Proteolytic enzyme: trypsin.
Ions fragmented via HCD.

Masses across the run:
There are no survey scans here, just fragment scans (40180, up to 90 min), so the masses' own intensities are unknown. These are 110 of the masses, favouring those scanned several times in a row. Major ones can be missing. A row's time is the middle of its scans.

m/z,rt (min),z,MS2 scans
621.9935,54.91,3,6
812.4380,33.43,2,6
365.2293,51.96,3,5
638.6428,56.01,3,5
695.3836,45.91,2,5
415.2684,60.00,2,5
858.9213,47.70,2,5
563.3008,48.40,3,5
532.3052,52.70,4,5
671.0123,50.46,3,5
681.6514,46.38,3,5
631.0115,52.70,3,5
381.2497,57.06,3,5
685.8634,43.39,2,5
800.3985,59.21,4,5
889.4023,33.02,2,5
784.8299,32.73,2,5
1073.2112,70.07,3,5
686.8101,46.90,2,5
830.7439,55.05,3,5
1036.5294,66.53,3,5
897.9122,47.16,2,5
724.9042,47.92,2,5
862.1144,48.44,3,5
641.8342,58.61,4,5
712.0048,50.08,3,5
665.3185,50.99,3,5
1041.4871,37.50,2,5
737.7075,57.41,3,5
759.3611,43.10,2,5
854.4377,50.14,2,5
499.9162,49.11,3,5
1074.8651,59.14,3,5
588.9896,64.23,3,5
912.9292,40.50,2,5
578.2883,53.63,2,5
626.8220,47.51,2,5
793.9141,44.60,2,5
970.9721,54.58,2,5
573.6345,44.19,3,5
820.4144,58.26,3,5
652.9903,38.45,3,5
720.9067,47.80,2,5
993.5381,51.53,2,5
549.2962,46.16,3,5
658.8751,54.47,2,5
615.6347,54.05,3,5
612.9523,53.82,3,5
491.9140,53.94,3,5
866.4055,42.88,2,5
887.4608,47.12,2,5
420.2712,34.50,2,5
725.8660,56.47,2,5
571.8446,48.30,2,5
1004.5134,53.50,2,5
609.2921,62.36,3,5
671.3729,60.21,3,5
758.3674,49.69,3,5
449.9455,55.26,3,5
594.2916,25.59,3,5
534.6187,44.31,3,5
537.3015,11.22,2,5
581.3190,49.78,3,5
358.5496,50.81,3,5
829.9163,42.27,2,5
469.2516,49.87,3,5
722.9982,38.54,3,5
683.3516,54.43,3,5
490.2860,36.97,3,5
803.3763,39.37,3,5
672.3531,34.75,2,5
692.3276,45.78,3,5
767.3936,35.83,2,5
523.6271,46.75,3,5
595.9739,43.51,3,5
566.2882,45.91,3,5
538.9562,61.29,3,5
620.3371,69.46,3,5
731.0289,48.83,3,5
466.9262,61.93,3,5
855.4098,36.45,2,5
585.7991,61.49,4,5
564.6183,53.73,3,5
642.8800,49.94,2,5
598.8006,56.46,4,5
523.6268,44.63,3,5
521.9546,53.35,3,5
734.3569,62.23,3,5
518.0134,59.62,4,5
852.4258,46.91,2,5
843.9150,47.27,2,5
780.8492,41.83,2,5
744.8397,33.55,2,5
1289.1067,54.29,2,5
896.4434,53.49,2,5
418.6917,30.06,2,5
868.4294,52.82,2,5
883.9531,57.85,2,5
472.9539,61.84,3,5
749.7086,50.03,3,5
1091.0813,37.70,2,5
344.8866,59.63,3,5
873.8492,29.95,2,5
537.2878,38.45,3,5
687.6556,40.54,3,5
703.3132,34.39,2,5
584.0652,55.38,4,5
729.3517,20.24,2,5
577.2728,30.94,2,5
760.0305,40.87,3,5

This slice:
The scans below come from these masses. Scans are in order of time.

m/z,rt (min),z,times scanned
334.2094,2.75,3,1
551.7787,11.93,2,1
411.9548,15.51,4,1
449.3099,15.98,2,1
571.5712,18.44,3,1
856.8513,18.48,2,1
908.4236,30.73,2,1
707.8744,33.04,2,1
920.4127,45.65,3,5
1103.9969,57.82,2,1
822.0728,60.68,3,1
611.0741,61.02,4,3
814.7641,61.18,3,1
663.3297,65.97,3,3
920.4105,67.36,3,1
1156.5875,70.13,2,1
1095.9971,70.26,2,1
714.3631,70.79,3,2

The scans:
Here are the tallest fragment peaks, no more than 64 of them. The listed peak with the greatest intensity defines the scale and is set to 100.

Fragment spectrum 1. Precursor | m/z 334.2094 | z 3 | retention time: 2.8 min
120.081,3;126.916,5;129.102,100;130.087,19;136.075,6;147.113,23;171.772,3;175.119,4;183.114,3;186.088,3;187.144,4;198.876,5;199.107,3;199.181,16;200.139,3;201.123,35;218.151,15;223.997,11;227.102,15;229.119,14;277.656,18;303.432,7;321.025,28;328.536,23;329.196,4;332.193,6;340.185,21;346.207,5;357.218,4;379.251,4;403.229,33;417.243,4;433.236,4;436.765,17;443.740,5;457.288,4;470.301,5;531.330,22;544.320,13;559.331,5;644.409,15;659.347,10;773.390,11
Explained peaks: y1 (147.113), y2 (218.151), y3 (332.193), y4 (403.229), y5 (531.330), y6 (644.409), y7^2+ (379.251), y8^2+ (436.765), b3 (357.218), b4 (470.301), y1-H2O (129.102), y1-NH3 (130.087), y2-H2O (200.139), y2-NH3 (201.123), b2-NH3 (227.102), b3-NH3 (340.185), parent-NH3^3+ (328.536), internal AN (186.088), internal DL (229.119)
Match: KDLLKANAK
P(correct): 99%

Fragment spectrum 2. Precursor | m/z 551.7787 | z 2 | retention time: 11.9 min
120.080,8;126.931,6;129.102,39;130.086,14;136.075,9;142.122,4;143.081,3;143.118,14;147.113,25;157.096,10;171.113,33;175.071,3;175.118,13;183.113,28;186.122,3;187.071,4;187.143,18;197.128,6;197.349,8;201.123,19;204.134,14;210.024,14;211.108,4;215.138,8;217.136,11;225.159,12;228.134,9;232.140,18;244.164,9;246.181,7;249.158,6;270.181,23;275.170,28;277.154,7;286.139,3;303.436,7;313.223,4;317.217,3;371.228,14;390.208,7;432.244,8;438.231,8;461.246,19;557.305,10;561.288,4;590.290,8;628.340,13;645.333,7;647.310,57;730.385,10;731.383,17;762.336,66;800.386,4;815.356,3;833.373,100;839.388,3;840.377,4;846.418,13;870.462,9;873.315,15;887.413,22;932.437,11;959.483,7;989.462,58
Explained peaks: y1 (175.118), y3 (390.208), y4 (461.246), y5 (590.290), y6 (647.310), y7 (762.336), y8 (833.373), y9 (932.437), y10 (989.462), b2 (171.113), b3 (270.181), y8-H2O (815.356), b5-H2O (438.231), a2 (143.118), internal GV-CO (129.102), internal GV (157.096), internal AD (187.071), internal GVA (228.134), internal VAD (286.139)
Match: IGVADGEATNR
P(correct): 99%

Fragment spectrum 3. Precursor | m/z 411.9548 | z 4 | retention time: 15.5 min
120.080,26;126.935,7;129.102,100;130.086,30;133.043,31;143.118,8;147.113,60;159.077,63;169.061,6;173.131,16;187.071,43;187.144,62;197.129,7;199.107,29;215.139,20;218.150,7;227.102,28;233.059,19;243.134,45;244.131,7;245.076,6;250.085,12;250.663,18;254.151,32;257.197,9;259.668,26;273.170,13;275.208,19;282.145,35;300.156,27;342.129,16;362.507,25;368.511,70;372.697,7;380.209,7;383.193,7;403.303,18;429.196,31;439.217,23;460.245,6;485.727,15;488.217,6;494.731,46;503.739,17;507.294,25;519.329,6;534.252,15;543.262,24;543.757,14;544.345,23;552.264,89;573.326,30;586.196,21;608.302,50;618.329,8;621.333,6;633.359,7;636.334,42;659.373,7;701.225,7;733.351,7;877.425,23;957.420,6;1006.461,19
Explained peaks: y1 (147.113), y2 (275.208), y3 (403.303), y4^2+ (259.668), y5 (633.359), y7 (877.425), y7^2+ (439.217), y8 (1006.461), y8^2+ (503.739), y9^2+ (552.264), y9^3+ (368.511), b2 (187.071), b3 (300.156), b4 (429.196), y1-H2O (129.102), y1-NH3 (130.086), y2-H2O (257.197), y4-H2O^2+ (250.663), y6-H2O^2+ (372.697), y8-H2O^2+ (494.731), y9-H2O^2+ (543.262), y9-NH3^2+ (543.757), b2-H2O (169.061), b3-H2O (282.145), a2 (159.077), internal PE-CO (199.107), internal LE-CO (215.139), internal PE (227.102), internal LE (243.134), internal DK (244.131), internal ED (245.076), internal PED (342.129), internal PEDED (586.196), internal PEDEDD (701.225)
Match: EGLELPEDEDDKKK
P(correct): 99%

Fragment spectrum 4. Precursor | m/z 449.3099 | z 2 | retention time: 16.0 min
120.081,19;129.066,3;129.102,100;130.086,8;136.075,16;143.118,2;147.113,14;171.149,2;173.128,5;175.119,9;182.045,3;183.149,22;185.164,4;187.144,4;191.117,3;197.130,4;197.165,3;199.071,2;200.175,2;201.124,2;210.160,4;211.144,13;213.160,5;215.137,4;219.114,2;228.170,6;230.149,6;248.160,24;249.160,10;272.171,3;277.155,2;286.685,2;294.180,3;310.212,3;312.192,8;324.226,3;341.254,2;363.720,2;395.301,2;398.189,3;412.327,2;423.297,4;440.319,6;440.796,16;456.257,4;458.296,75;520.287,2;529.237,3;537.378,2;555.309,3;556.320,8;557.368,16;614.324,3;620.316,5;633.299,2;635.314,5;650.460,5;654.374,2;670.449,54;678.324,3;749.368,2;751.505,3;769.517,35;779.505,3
Explained peaks: y1 (147.113), y2 (248.160), y4 (458.296), y5 (557.368), y6 (670.449), y7 (769.517), b2 (228.170), b3 (341.254), b4 (440.319), b5 (537.378), b6 (650.460), b7 (751.505), y1-H2O (129.102), y1-NH3 (130.086), y2-H2O (230.149), b2-H2O (210.160), b2-NH3 (211.144), b3-NH3 (324.226), b4-NH3 (423.297), a2 (200.175), a4 (412.327), parent-NH3^2+ (440.796), internal VI-CO (185.164), internal IT-CO (187.144), internal VP (197.130), internal VI (213.160), internal IT (215.137), internal PIT-H2O (294.180), internal IVP (310.212), internal PIT (312.192)
Match: KVIVPITK
P(correct): 99%

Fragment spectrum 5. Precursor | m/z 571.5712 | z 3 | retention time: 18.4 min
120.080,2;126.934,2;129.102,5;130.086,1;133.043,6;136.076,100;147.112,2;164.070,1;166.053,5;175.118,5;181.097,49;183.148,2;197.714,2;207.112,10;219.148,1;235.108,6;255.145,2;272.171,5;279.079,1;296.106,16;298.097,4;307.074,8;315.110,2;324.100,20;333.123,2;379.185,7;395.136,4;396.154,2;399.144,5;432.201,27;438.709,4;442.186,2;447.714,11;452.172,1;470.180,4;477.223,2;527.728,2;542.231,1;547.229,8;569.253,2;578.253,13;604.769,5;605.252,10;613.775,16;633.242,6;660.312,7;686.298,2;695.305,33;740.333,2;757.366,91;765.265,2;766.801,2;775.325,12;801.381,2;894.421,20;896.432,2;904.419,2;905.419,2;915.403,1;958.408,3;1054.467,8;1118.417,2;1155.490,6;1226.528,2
Explained peaks: y1 (175.118), y2 (272.171), y3 (432.201), y4 (547.229), y5 (660.312), y6 (757.366), y6^2+ (379.185), y7 (894.421), y7^2+ (447.714), y8 (1054.467), y8^2+ (527.728), y9 (1155.490), y9^2+ (578.253), y10 (1226.528), y10^2+ (613.775), y11^2+ (695.305), y12^2+ (775.325), b2 (324.100), y2-NH3 (255.145), y6-NH3 (740.333), y7-H2O^2+ (438.709), y9-H2O^2+ (569.253), y10-H2O^2+ (604.769), y10-NH3^2+ (605.252), y11-H2O^2+ (686.298), y12-NH3^2+ (766.801), a2 (296.106), internal YA-CO (207.112), internal YA (235.108), internal C[Carbamidomethyl]H (298.097), internal ATC[Carbamidomethyl]-H2O (315.110), internal ATC[Carbamidomethyl] (333.123), internal C[Carbamidomethyl]YA (395.136), internal TC[Carbamidomethyl]H (399.144), internal ATC[Carbamidomethyl]H (470.180), imm C(cam) (133.043), imm Y (136.076)
Match: YC[Carbamidomethyl]YATC[Carbamidomethyl]HPLDC[Carbamidomethyl]PR
P(correct): 99%

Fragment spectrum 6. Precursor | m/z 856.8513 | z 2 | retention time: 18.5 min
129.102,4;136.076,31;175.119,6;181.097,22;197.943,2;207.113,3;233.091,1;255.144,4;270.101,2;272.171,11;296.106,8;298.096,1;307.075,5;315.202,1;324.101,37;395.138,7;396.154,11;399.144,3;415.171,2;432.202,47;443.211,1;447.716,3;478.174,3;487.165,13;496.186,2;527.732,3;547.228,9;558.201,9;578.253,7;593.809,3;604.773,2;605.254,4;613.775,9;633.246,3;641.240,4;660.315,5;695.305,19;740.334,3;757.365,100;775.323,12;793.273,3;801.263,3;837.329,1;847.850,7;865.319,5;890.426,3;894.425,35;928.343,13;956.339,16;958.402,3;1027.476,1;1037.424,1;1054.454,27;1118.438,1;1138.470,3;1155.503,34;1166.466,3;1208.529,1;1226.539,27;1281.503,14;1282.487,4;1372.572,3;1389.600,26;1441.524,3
The same neutral mass as scan 5, in a different charge state and at about the same time. Shared peaks include scan 5's y8, y8^2+, y9, y9^2+, y10, y10^2+, y11^2+ and y12^2+.
Explained peaks: y1 (175.119), y2 (272.171), y3 (432.202), y4 (547.228), y5 (660.315), y6 (757.365), y7 (894.425), y7^2+ (447.716), y8 (1054.454), y8^2+ (527.732), y9 (1155.503), y9^2+ (578.253), y10 (1226.539), y10^2+ (613.775), y11 (1389.600), y11^2+ (695.305), y12^2+ (775.323), b2 (324.101), b3 (487.165), b4 (558.201), b7 (956.339), b9 (1166.466), b10 (1281.503), b11 (1441.524), y2-NH3 (255.144), y3-NH3 (415.171), y6-NH3 (740.334), y8-NH3 (1037.424), y9-NH3 (1138.470), y10-H2O (1208.529), y10-H2O^2+ (604.773), y10-NH3^2+ (605.254), y11-NH3 (1372.572), b5-H2O (641.240), b6-H2O (801.263), a2 (296.106), a7 (928.343), parent-H2O^2+ (847.850), internal C[Carbamidomethyl]H-CO (270.101), internal C[Carbamidomethyl]H (298.096), internal C[Carbamidomethyl]YA (395.138), internal TC[Carbamidomethyl]H (399.144), internal C[Carbamidomethyl]YAT (496.186), imm Y (136.076)
Match: YC[Carbamidomethyl]YATC[Carbamidomethyl]HPLDC[Carbamidomethyl]PR
P(correct): 99%

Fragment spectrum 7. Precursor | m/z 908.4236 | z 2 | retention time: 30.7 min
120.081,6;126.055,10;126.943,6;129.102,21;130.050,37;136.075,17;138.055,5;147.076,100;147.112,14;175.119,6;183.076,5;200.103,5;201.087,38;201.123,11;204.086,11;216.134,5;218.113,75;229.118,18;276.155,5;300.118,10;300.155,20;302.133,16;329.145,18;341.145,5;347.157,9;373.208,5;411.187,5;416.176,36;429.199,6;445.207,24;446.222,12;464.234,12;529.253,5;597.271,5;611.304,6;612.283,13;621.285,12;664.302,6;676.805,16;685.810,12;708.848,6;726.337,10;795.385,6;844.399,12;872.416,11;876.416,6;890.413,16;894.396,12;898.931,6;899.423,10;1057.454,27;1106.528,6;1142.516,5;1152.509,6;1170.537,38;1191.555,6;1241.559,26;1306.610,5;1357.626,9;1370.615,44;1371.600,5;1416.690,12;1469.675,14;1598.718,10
Explained peaks: y1 (147.076), y2 (218.113), y3 (347.157), b2 (216.134), b4 (446.222), b6 (664.302), b8 (894.396), b9 (1057.454), b10 (1170.537), b11 (1241.559), b11^2+ (621.285), b12 (1370.615), b12^2+ (685.810), b13 (1469.675), b14 (1598.718), y1-NH3 (130.050), y2-H2O (200.103), y2-NH3 (201.087), y3-H2O (329.145), y12-CH4SO (1306.610), b4-NH3 (429.199), b10-CH4SO (1106.528), b10-H2O (1152.509), b11-H2O^2+ (612.283), b12-H2O^2+ (676.805), b13-H2O^2+ (726.337), parent-CH4SO^2+ (876.416), parent-H2O^2+ (899.423), internal EV-CO (201.123), internal EV (229.118), internal AEV (300.155), internal ETA (302.133), imm Y (136.075)
Match: SKETAM[Oxidation]TEYIAEVEAQ
P(correct): 99%

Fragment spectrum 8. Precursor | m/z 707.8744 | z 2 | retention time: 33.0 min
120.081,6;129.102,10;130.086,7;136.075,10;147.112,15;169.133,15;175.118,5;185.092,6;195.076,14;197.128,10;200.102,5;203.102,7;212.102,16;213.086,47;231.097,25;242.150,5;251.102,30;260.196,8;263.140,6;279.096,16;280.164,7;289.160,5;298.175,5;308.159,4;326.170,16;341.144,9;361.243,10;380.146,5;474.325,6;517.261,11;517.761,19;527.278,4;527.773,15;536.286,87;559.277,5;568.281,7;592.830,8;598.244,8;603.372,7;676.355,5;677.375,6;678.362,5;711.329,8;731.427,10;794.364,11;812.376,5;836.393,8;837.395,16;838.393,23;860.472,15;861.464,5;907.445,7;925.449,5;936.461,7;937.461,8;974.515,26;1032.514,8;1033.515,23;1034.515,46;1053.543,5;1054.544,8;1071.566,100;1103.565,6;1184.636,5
Explained peaks: y1 (147.112), y2 (260.196), y3 (361.243), y4 (474.325), y5 (603.372), y6 (731.427), y7 (860.472), y8 (974.515), y9 (1071.566), y9^2+ (536.286), y10 (1184.636), y10^2+ (592.830), b2 (231.097), b7 (812.376), y1-H2O (129.102), y1-NH3 (130.086), y9-H2O (1053.543), y9-NH3 (1054.544), y9-H2O^2+ (527.278), y9-NH3^2+ (527.773), b2-H2O (213.086), b3-H2O (326.170), b7-H2O (794.364), a2 (203.102), internal PN (212.102), internal PNE (341.144), internal PNEQE (598.244), internal PNEQEL (711.329)
Match: ETLPNEQELTIK
P(correct): 99%

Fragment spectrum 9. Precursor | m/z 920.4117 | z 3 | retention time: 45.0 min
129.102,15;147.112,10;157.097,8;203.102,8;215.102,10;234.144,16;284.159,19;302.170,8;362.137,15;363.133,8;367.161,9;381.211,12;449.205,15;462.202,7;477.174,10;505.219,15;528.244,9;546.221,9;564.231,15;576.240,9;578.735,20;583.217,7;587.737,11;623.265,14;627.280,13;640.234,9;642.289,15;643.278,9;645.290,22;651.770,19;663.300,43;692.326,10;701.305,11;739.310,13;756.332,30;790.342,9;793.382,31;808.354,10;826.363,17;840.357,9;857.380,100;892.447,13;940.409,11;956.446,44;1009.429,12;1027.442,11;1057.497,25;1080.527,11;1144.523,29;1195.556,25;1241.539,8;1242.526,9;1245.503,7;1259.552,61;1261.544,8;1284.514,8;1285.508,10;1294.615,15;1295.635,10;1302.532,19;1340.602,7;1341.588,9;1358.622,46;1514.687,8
Explained peaks: y1 (147.112), y2 (234.144), y3 (381.211), y4 (528.244), y5 (642.289), y6 (756.332), y7 (857.380), y8 (956.446), y9 (1057.497), y10 (1144.523), y11 (1259.552), y12 (1358.622), y15^2+ (793.382), b2 (203.102), b3 (302.170), b11 (1245.503), b12 (1302.532), y1-H2O (129.102), y6-NH3 (739.310), y7-NH3 (840.357), y8-CH4SO (892.447), y10-CH4SO (1080.527), y11-CH4SO (1195.556), y11-H2O (1241.539), y11-NH3 (1242.526), y12-CH4SO (1294.615), y12-H2O (1340.602), y12-NH3 (1341.588), b3-H2O (284.159), b12-H2O (1284.514), b12-NH3 (1285.508), internal GV (157.097), internal DV (215.102), internal TNNM[Oxidation] (477.174)
Match: TTVMDVYNSM[Dioxidation]AGVVDSTVTNNM[Oxidation]FSK
P(correct): 55%
Alternative assignments: TTVM[Dioxidation]DVYNSMAGVVDSTVTNNM[Oxidation]FSK 30%
Too few site-determining ions to place the modification firmly.

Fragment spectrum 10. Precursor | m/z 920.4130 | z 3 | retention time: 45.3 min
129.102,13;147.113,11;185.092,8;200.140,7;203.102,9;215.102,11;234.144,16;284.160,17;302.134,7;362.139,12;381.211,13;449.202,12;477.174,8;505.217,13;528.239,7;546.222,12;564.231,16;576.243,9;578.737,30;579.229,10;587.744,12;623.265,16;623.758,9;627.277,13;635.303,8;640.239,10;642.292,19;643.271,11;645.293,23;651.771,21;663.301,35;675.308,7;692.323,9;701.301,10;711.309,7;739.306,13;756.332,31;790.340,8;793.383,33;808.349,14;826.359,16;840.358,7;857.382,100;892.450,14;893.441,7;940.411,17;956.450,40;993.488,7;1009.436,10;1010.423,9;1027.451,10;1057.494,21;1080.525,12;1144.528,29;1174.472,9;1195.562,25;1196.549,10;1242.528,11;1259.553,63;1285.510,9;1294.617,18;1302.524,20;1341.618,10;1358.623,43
Explained peaks: y1 (147.113), y2 (234.144), y3 (381.211), y5 (642.292), y6 (756.332), y7 (857.382), y8 (956.450), y9 (1057.494), y10 (1144.528), y11 (1259.553), y12 (1358.623), y15^2+ (793.383), b2 (203.102), b10 (1174.472), b12 (1302.524), y1-H2O (129.102), y6-NH3 (739.306), y7-NH3 (840.358), y8-CH4SO (892.450), y10-CH4SO (1080.525), y11-CH4SO (1195.562), y11-NH3 (1242.528), y12-CH4SO (1294.617), b2-H2O (185.092), b3-H2O (284.160), b12-NH3 (1285.510), internal DV (215.102), internal VDS (302.134), internal TNNM[Oxidation] (477.174)
Match: TTVMDVYNSM[Dioxidation]AGVVDSTVTNNM[Oxidation]FSK
P(correct): 60%
Alternative assignments: TTVM[Dioxidation]DVYNSMAGVVDSTVTNNM[Oxidation]FSK 25%
Too few site-determining ions to place the modification firmly.

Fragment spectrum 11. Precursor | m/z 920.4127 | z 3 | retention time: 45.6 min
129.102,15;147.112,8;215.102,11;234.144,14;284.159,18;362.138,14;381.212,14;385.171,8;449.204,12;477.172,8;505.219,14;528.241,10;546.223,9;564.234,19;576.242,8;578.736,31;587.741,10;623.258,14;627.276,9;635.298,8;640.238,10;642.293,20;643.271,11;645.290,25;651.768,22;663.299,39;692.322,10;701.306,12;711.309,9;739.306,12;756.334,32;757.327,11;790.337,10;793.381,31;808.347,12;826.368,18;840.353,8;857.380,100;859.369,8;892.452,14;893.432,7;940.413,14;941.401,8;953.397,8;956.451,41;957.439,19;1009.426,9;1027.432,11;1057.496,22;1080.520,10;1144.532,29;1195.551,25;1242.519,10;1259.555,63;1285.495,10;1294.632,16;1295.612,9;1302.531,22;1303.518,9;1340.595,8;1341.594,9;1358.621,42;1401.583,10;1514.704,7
Explained peaks: y1 (147.112), y2 (234.144), y3 (381.212), y4 (528.241), y5 (642.293), y6 (756.334), y7 (857.380), y8 (956.451), y9 (1057.496), y10 (1144.532), y11 (1259.555), y12 (1358.621), y14 (1514.704), y15^2+ (793.381), b12 (1302.531), y1-H2O (129.102), y6-NH3 (739.306), y7-NH3 (840.353), y8-CH4SO (892.452), y11-CH4SO (1195.551), y11-NH3 (1242.519), y12-CH4SO (1294.632), y12-NH3 (1341.594), b3-H2O (284.159), b12-NH3 (1285.495), internal DV (215.102), internal TNNM[Oxidation] (477.172)
Match: TTVMDVYNSM[Dioxidation]AGVVDSTVTNNM[Oxidation]FSK
P(correct): 50%
Alternative assignments: TTVM[Dioxidation]DVYNSMAGVVDSTVTNNM[Oxidation]FSK 35%
Too few site-determining ions to place the modification firmly.

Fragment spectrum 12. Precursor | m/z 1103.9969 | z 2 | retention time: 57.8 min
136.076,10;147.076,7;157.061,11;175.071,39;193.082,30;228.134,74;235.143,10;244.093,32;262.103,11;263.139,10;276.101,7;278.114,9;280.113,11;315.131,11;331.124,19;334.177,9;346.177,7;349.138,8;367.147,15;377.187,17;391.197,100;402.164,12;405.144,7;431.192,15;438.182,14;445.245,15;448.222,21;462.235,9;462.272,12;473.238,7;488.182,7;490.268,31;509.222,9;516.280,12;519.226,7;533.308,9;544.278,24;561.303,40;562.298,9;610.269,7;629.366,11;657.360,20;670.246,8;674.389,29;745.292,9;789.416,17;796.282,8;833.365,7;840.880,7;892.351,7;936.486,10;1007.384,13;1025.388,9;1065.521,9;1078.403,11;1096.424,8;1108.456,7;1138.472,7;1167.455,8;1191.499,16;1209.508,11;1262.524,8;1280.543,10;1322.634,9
Explained peaks: y2 (193.082), y3 (280.113), y4 (367.147), y5 (438.182), y6 (509.222), y7 (610.269), b2 (228.134), b3 (391.197), b4 (490.268), b5 (561.303), b6 (674.389), b7 (789.416), b8 (936.486), b9 (1065.521), b11 (1322.634), y2-H2O (175.071), y3-H2O (262.103), y4-H2O (349.138), b4-NH3 (473.238), b5-NH3 (544.278), b6-NH3 (657.360), a4 (462.272), a5 (533.308), internal YV-CO (235.143), internal YV (263.139), internal M[Oxidation]Q (276.101), internal NY (278.114), internal YVA (334.177), internal QEM[Oxidation] (405.144), internal NYVA (448.222), imm Y (136.076)
Match: LNYVALDFEQEM[Oxidation]QTAASSSS
P(correct): 99%

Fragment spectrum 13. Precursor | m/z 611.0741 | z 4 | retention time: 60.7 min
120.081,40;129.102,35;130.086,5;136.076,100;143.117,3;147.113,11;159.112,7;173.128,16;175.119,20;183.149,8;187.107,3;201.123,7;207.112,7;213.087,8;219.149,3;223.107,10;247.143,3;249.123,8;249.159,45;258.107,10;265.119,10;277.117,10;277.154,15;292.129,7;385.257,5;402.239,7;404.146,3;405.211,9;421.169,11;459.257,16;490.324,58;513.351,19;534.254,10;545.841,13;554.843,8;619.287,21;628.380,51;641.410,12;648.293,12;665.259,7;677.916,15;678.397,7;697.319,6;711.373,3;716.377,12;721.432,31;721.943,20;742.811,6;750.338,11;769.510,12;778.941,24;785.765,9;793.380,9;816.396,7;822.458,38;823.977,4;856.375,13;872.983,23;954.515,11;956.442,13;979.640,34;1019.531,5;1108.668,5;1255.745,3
Explained peaks: y1 (175.119), y4 (513.351), y5 (641.410), y6 (769.510), y6^2+ (385.257), y8 (979.640), y8^2+ (490.324), y9 (1108.668), y9^2+ (554.843), y10 (1255.745), y10^2+ (628.380), y11^2+ (677.916), y12^2+ (721.432), y13^2+ (778.941), y14^2+ (822.458), y15^2+ (872.983), y16^2+ (954.515), b2 (277.154), b3 (405.211), b4 (534.254), b5 (697.319), y9-H2O^2+ (545.841), b16-NH3^2+ (956.442), a2 (249.159), internal SV-CO (159.112), internal SV (187.107), internal VF-CO (219.149), internal VF (247.143), internal FE-CO (249.123), internal QE (258.107), internal YT (265.119), internal FE (277.117), internal YQ (292.129), internal YQE (421.169), imm F (120.081), imm Y (136.076)
Match: LYQEYTSDSVFEPLKQPIKR
P(correct): 99%

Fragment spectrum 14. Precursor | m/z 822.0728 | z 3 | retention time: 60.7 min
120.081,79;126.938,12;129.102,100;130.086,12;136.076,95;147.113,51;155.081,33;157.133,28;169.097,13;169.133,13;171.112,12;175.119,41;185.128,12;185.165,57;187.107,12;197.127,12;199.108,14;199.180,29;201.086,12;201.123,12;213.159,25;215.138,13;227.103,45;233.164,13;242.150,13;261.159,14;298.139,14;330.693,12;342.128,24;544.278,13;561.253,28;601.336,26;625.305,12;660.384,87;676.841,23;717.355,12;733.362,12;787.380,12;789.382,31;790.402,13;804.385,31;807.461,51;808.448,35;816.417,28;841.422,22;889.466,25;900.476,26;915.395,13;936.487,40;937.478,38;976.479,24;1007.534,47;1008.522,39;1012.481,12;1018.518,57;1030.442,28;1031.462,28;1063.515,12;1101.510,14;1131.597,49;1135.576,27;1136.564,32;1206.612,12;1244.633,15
Explained peaks: no ion series assigned
Match: none found

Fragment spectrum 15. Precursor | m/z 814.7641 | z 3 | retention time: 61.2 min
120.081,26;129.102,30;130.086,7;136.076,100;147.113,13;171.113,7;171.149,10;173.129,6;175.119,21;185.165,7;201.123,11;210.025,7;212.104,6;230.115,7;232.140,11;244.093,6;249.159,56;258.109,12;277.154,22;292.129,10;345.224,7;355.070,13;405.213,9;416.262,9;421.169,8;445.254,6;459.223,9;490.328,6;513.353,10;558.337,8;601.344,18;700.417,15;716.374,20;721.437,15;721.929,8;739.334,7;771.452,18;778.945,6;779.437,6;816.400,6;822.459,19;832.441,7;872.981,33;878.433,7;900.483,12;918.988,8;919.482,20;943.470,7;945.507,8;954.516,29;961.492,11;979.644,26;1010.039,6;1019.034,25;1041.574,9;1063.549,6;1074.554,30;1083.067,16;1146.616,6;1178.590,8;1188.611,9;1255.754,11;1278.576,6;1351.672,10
Explained peaks: y1 (175.119), y4 (513.353), y8 (979.644), y8^2+ (490.328), y10 (1255.754), y12^2+ (721.437), y13^2+ (778.945), y14^2+ (822.459), y15^2+ (872.981), y16^2+ (954.516), y17^2+ (1019.034), y18^2+ (1083.067), b2 (277.154), b3 (405.213), y16-H2O^2+ (945.507), y17-H2O^2+ (1010.039), y18-NH3^2+ (1074.554), a2 (249.159), internal QE-CO (230.115), internal QE (258.109), internal YQ (292.129), internal YQE (421.169), imm F (120.081), imm Y (136.076)
Match: LYQEYTSDSVFEPLKQPIKR via the M+1 peak
P(correct): 99%

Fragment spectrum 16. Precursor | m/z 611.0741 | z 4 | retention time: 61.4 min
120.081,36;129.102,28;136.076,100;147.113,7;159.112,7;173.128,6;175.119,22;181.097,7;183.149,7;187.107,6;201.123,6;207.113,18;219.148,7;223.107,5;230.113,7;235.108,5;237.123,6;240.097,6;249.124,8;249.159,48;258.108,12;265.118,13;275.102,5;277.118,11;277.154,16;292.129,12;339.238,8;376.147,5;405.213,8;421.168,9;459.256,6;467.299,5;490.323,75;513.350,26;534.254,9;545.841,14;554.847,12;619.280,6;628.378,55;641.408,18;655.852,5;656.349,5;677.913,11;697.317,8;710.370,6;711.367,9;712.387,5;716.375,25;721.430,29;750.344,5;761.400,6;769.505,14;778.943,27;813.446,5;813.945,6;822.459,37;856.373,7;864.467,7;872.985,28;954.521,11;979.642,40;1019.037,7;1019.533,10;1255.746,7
Same precursor as scan 13. The peaks in common include scan 13's y10, y10^2+, y11^2+, y12^2+, y13^2+, y14^2+, y15^2+ and y16^2+.
Explained peaks: y1 (175.119), y4 (513.350), y5 (641.408), y6 (769.505), y8 (979.642), y8^2+ (490.323), y9^2+ (554.847), y10 (1255.746), y10^2+ (628.378), y11^2+ (677.913), y12^2+ (721.430), y13^2+ (778.943), y14^2+ (822.459), y15^2+ (872.985), y16^2+ (954.521), y17^2+ (1019.037), b2 (277.154), b3 (405.213), b4 (534.254), b5 (697.317), y9-H2O^2+ (545.841), y14-H2O^2+ (813.446), y14-NH3^2+ (813.945), y15-NH3^2+ (864.467), a2 (249.159), internal SV-CO (159.112), internal SV (187.107), internal QE-CO (230.113), internal YT-CO (237.123), internal QE-H2O (240.097), internal FE-CO (249.124), internal QE (258.108), internal YT (265.118), internal FE (277.118), internal YQ (292.129), internal PLK (339.238), internal PLKQ (467.299), imm F (120.081), imm Y (136.076), y17^2+ isotope (1019.533)
Match: LYQEYTSDSVFEPLKQPIKR
P(correct): 99%

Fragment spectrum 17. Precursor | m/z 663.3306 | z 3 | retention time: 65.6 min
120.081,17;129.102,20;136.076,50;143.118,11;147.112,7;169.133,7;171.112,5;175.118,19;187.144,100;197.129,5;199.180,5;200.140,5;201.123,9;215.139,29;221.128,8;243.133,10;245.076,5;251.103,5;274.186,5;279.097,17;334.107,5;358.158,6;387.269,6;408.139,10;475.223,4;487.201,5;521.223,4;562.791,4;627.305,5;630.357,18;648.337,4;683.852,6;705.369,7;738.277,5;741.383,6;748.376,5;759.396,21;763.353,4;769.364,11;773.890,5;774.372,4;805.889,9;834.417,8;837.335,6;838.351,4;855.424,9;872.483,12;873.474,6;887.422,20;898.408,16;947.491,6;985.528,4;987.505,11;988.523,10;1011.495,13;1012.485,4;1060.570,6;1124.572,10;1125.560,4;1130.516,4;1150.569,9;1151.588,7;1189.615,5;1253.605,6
Explained peaks: y1 (175.118), y6 (769.364), y7 (898.408), y8 (1011.495), y9 (1124.572), y9^2+ (562.791), y10 (1253.605), y10^2+ (627.305), y11^2+ (683.852), y12^2+ (748.376), y13^2+ (805.889), y14^2+ (887.422), b2 (215.139), y6-CH4SO (705.369), y8-CH4SO (947.491), y9-CH4SO (1060.570), y10-CH4SO (1189.615), y13-CH4SO^2+ (773.890), y14-CH4SO^2+ (855.424), b2-H2O (197.129), b4-H2O (475.223), a2 (187.144), internal EL (243.133), internal DE (245.076), internal YD-CO (251.103), internal YD (279.097), internal DEL (358.158), internal YDE (408.139), internal DELE (487.201), internal LYDE (521.223), imm F (120.081), imm Y (136.076)
Match: TLYDELELIEGM[Oxidation]KFDR
P(correct): 99%
Likely also present: ADM[Oxidation]FAEGVYDLENEIVR (3+), giving y2 (274.186), b3 (334.107), y3 (387.269), y5 (630.357), b7 (738.277), y6 (759.396), y7 (872.483), y8 (987.505), y9 (1150.569)

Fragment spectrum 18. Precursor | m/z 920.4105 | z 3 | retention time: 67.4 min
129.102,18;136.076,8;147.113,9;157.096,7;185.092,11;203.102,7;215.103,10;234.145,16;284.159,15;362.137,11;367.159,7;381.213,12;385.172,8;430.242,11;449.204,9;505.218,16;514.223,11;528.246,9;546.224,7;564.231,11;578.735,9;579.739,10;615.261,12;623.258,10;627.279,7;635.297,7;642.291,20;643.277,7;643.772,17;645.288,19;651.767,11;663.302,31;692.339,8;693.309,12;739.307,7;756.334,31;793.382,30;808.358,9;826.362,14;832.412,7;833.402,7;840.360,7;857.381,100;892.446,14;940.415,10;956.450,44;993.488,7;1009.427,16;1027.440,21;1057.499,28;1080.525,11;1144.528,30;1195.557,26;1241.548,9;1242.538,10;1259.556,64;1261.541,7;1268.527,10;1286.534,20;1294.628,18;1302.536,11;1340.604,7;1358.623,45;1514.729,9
Explained peaks: y1 (147.113), y2 (234.145), y3 (381.213), y4 (528.246), y5 (642.291), y6 (756.334), y7 (857.381), y8 (956.450), y9 (1057.499), y10 (1144.528), y11 (1259.556), y12 (1358.623), y15^2+ (793.382), b2 (203.102), b12 (1302.536), y1-H2O (129.102), y6-CH4SO (692.339), y6-NH3 (739.307), y7-NH3 (840.360), y8-CH4SO (892.446), y10-CH4SO (1080.525), y11-CH4SO (1195.557), y11-H2O (1241.548), y11-NH3 (1242.538), y12-CH4SO (1294.628), y12-H2O (1340.604), b2-H2O (185.092), b3-H2O (284.159), internal GV (157.096), internal DV (215.103), imm Y (136.076)
Match: TTVMDVYNSM[Dioxidation]AGVVDSTVTNNM[Oxidation]FSK
P(correct): 45%
Alternative assignments: TTVM[Dioxidation]DVYNSMAGVVDSTVTNNM[Oxidation]FSK 40%
Too few site-determining ions to place the modification firmly.

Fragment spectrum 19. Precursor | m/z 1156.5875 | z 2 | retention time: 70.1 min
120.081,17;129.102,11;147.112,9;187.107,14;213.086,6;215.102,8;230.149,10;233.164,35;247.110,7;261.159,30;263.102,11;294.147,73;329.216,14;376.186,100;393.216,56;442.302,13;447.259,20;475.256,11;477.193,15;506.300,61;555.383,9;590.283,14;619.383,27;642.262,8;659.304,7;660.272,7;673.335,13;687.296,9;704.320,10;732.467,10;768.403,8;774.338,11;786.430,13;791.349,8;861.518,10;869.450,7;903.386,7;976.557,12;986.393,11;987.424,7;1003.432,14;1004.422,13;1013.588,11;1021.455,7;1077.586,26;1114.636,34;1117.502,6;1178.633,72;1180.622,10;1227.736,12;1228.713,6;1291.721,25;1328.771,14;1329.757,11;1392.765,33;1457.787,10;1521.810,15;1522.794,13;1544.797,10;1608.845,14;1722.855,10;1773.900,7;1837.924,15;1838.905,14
Explained peaks: y1 (147.112), y2 (294.147), y3 (393.216), y4 (506.300), y5 (619.383), y6 (732.467), y7 (861.518), y9 (1077.586), y10 (1178.633), y11 (1291.721), y12 (1392.765), y13 (1521.810), y14 (1608.845), y16 (1837.924), b2 (261.159), b3 (376.186), b4 (475.256), b5 (590.283), b6 (704.320), b7 (791.349), b9 (1021.455), y1-H2O (129.102), y2-CH4SO (230.149), y3-CH4SO (329.216), y4-CH4SO (442.302), y5-CH4SO (555.383), y9-CH4SO (1013.588), y10-CH4SO (1114.636), y12-CH4SO (1328.771), y16-CH4SO (1773.900), b6-NH3 (687.296), b7-NH3 (774.338), b8-NH3 (903.386), b9-H2O (1003.432), b9-NH3 (1004.422), b10-NH3 (1117.502), a2 (233.164), a4 (447.259), internal DV-CO (187.107), internal DV (215.102), internal VM[Oxidation] (247.110), internal FD (263.102), imm F (120.081)
Match: IFDVDNSETITTDELLLVM[Oxidation]K
P(correct): 99%

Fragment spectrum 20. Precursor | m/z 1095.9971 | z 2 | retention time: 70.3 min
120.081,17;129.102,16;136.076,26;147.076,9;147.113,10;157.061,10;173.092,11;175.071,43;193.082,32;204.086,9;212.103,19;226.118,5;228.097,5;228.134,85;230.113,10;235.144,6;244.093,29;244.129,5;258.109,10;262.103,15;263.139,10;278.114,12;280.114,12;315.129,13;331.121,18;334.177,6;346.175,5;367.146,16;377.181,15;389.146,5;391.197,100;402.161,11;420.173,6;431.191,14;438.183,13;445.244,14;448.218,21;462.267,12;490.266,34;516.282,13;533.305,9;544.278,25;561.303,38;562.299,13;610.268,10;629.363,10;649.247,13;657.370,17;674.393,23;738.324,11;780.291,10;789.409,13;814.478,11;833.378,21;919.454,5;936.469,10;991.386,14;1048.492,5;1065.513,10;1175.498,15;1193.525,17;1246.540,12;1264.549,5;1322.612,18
Compared with scan 12, this peptide measures about 16.00 Da lighter. The peaks in common include that scan's b7, b9, b11, y2, y3, y4, y5 and y7.
Explained peaks: y2 (193.082), y3 (280.114), y4 (367.146), y5 (438.183), y7 (610.268), y8 (738.324), b2 (228.134), b3 (391.197), b4 (490.266), b5 (561.303), b6 (674.393), b7 (789.409), b9 (1065.513), b11 (1322.612), y2-H2O (175.071), y3-H2O (262.103), y5-H2O (420.173), b5-NH3 (544.278), b8-NH3 (919.454), b9-NH3 (1048.492), a5 (533.305), internal TA (173.092), internal QT-H2O (212.103), internal TAA-H2O (226.118), internal QT (230.113), internal YV-CO (235.144), internal TAA (244.129), internal EQ (258.109), internal YV (263.139), internal NY (278.114), internal YVA (334.177), internal NYV (377.181), internal QEM (389.146), internal NYVA (448.218), imm F (120.081), imm Y (136.076)
Match: LNYVALDFEQEMQTAASSSS
P(correct): 99%

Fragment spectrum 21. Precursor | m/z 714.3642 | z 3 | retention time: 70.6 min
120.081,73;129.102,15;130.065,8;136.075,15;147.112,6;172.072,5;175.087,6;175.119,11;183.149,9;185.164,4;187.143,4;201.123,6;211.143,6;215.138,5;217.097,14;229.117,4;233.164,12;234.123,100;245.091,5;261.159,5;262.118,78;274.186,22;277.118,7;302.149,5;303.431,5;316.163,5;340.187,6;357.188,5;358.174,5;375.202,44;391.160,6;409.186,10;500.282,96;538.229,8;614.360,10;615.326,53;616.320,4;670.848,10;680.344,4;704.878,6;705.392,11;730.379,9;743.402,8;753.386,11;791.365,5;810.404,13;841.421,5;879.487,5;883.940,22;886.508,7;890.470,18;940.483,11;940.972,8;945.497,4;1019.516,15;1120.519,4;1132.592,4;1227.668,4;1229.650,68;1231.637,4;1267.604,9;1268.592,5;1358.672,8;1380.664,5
Explained peaks: y1 (175.119), y2 (274.186), y4 (500.282), y6 (743.402), y7 (890.470), y8 (1019.516), y9 (1132.592), y10 (1229.650), y10^2+ (615.326), y12^2+ (753.386), y13^2+ (810.404), y14^2+ (883.940), y15^2+ (940.483), b2 (262.118), b3 (375.202), y11-H2O^2+ (670.848), b2-NH3 (245.091), b3-H2O (357.188), b3-NH3 (358.174), b11-H2O (1380.664), a2 (234.123), internal PI-CO (183.149), internal EV-CO (201.123), internal PI (211.143), internal EV (229.117), internal FI-CO (233.164), internal FI (261.159), internal FE (277.118), internal EPI (340.187), internal NFE (391.160), internal FNF (409.186), internal FNFE (538.229), internal PIEFKD (730.379), imm F (120.081)
Match: NFIFNFEPIEFKDPEVR
P(correct): 99%

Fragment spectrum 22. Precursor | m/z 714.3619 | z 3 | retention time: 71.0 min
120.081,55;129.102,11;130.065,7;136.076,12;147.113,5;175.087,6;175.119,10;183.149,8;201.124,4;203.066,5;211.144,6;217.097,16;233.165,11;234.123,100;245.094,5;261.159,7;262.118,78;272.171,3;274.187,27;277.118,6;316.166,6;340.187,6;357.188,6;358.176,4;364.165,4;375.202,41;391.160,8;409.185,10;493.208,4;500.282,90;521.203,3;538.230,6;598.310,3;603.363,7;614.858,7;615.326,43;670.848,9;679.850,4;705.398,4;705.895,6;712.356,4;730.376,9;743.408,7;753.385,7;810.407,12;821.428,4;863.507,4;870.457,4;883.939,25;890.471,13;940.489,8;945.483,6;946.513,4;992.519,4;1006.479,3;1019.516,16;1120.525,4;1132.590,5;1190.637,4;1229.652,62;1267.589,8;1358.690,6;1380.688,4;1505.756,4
The same precursor as scan 21 and at about the same time. The peaks in common include that scan's y8, y9, y10, y10^2+, y12^2+, y13^2+, y14^2+ and y15^2+.
Explained peaks: y1 (175.119), y2 (274.187), y4 (500.282), y6 (743.408), y7 (890.471), y8 (1019.516), y9 (1132.590), y10 (1229.652), y10^2+ (615.326), y11 (1358.690), y11^2+ (679.850), y12 (1505.756), y12^2+ (753.385), y13^2+ (810.407), y14^2+ (883.939), y15^2+ (940.489), b2 (262.118), b3 (375.202), y11-H2O^2+ (670.848), b2-NH3 (245.094), b3-H2O (357.188), b3-NH3 (358.176), a2 (234.123), internal PI-CO (183.149), internal PI (211.144), internal FI-CO (233.165), internal FI (261.159), internal FE (277.118), internal EPI (340.187), internal NFE (391.160), internal FNF (409.185), internal FNFE (538.230), internal PIEFKD (730.376), imm F (120.081)
Match: NFIFNFEPIEFKDPEVR
P(correct): 99%

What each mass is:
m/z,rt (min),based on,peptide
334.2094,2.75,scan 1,KDLLKANAK
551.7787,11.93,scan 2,IGVADGEATNR
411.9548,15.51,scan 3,EGLELPEDEDDKKK
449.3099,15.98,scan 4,KVIVPITK
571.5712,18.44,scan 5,YC[Carbamidomethyl]YATC[Carbamidomethyl]HPLDC[Carbamidomethyl]PR
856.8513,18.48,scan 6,YC[Carbamidomethyl]YATC[Carbamidomethyl]HPLDC[Carbamidomethyl]PR
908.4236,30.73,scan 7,SKETAM[Oxidation]TEYIAEVEAQ
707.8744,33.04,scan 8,ETLPNEQELTIK
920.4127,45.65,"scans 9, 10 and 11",TTVMDVYNSM[Dioxidation]AGVVDSTVTNNM[Oxidation]FSK (site uncertain)
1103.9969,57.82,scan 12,LNYVALDFEQEM[Oxidation]QTAASSSS
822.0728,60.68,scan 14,unlabelled
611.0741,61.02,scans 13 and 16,LYQEYTSDSVFEPLKQPIKR
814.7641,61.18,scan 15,LYQEYTSDSVFEPLKQPIKR via the M+1 peak
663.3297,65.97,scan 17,TLYDELELIEGM[Oxidation]KFDR
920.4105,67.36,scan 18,TTVMDVYNSM[Dioxidation]AGVVDSTVTNNM[Oxidation]FSK (site uncertain)
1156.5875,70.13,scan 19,IFDVDNSETITTDELLLVM[Oxidation]K
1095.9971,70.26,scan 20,LNYVALDFEQEMQTAASSSS
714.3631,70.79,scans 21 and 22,NFIFNFEPIEFKDPEVR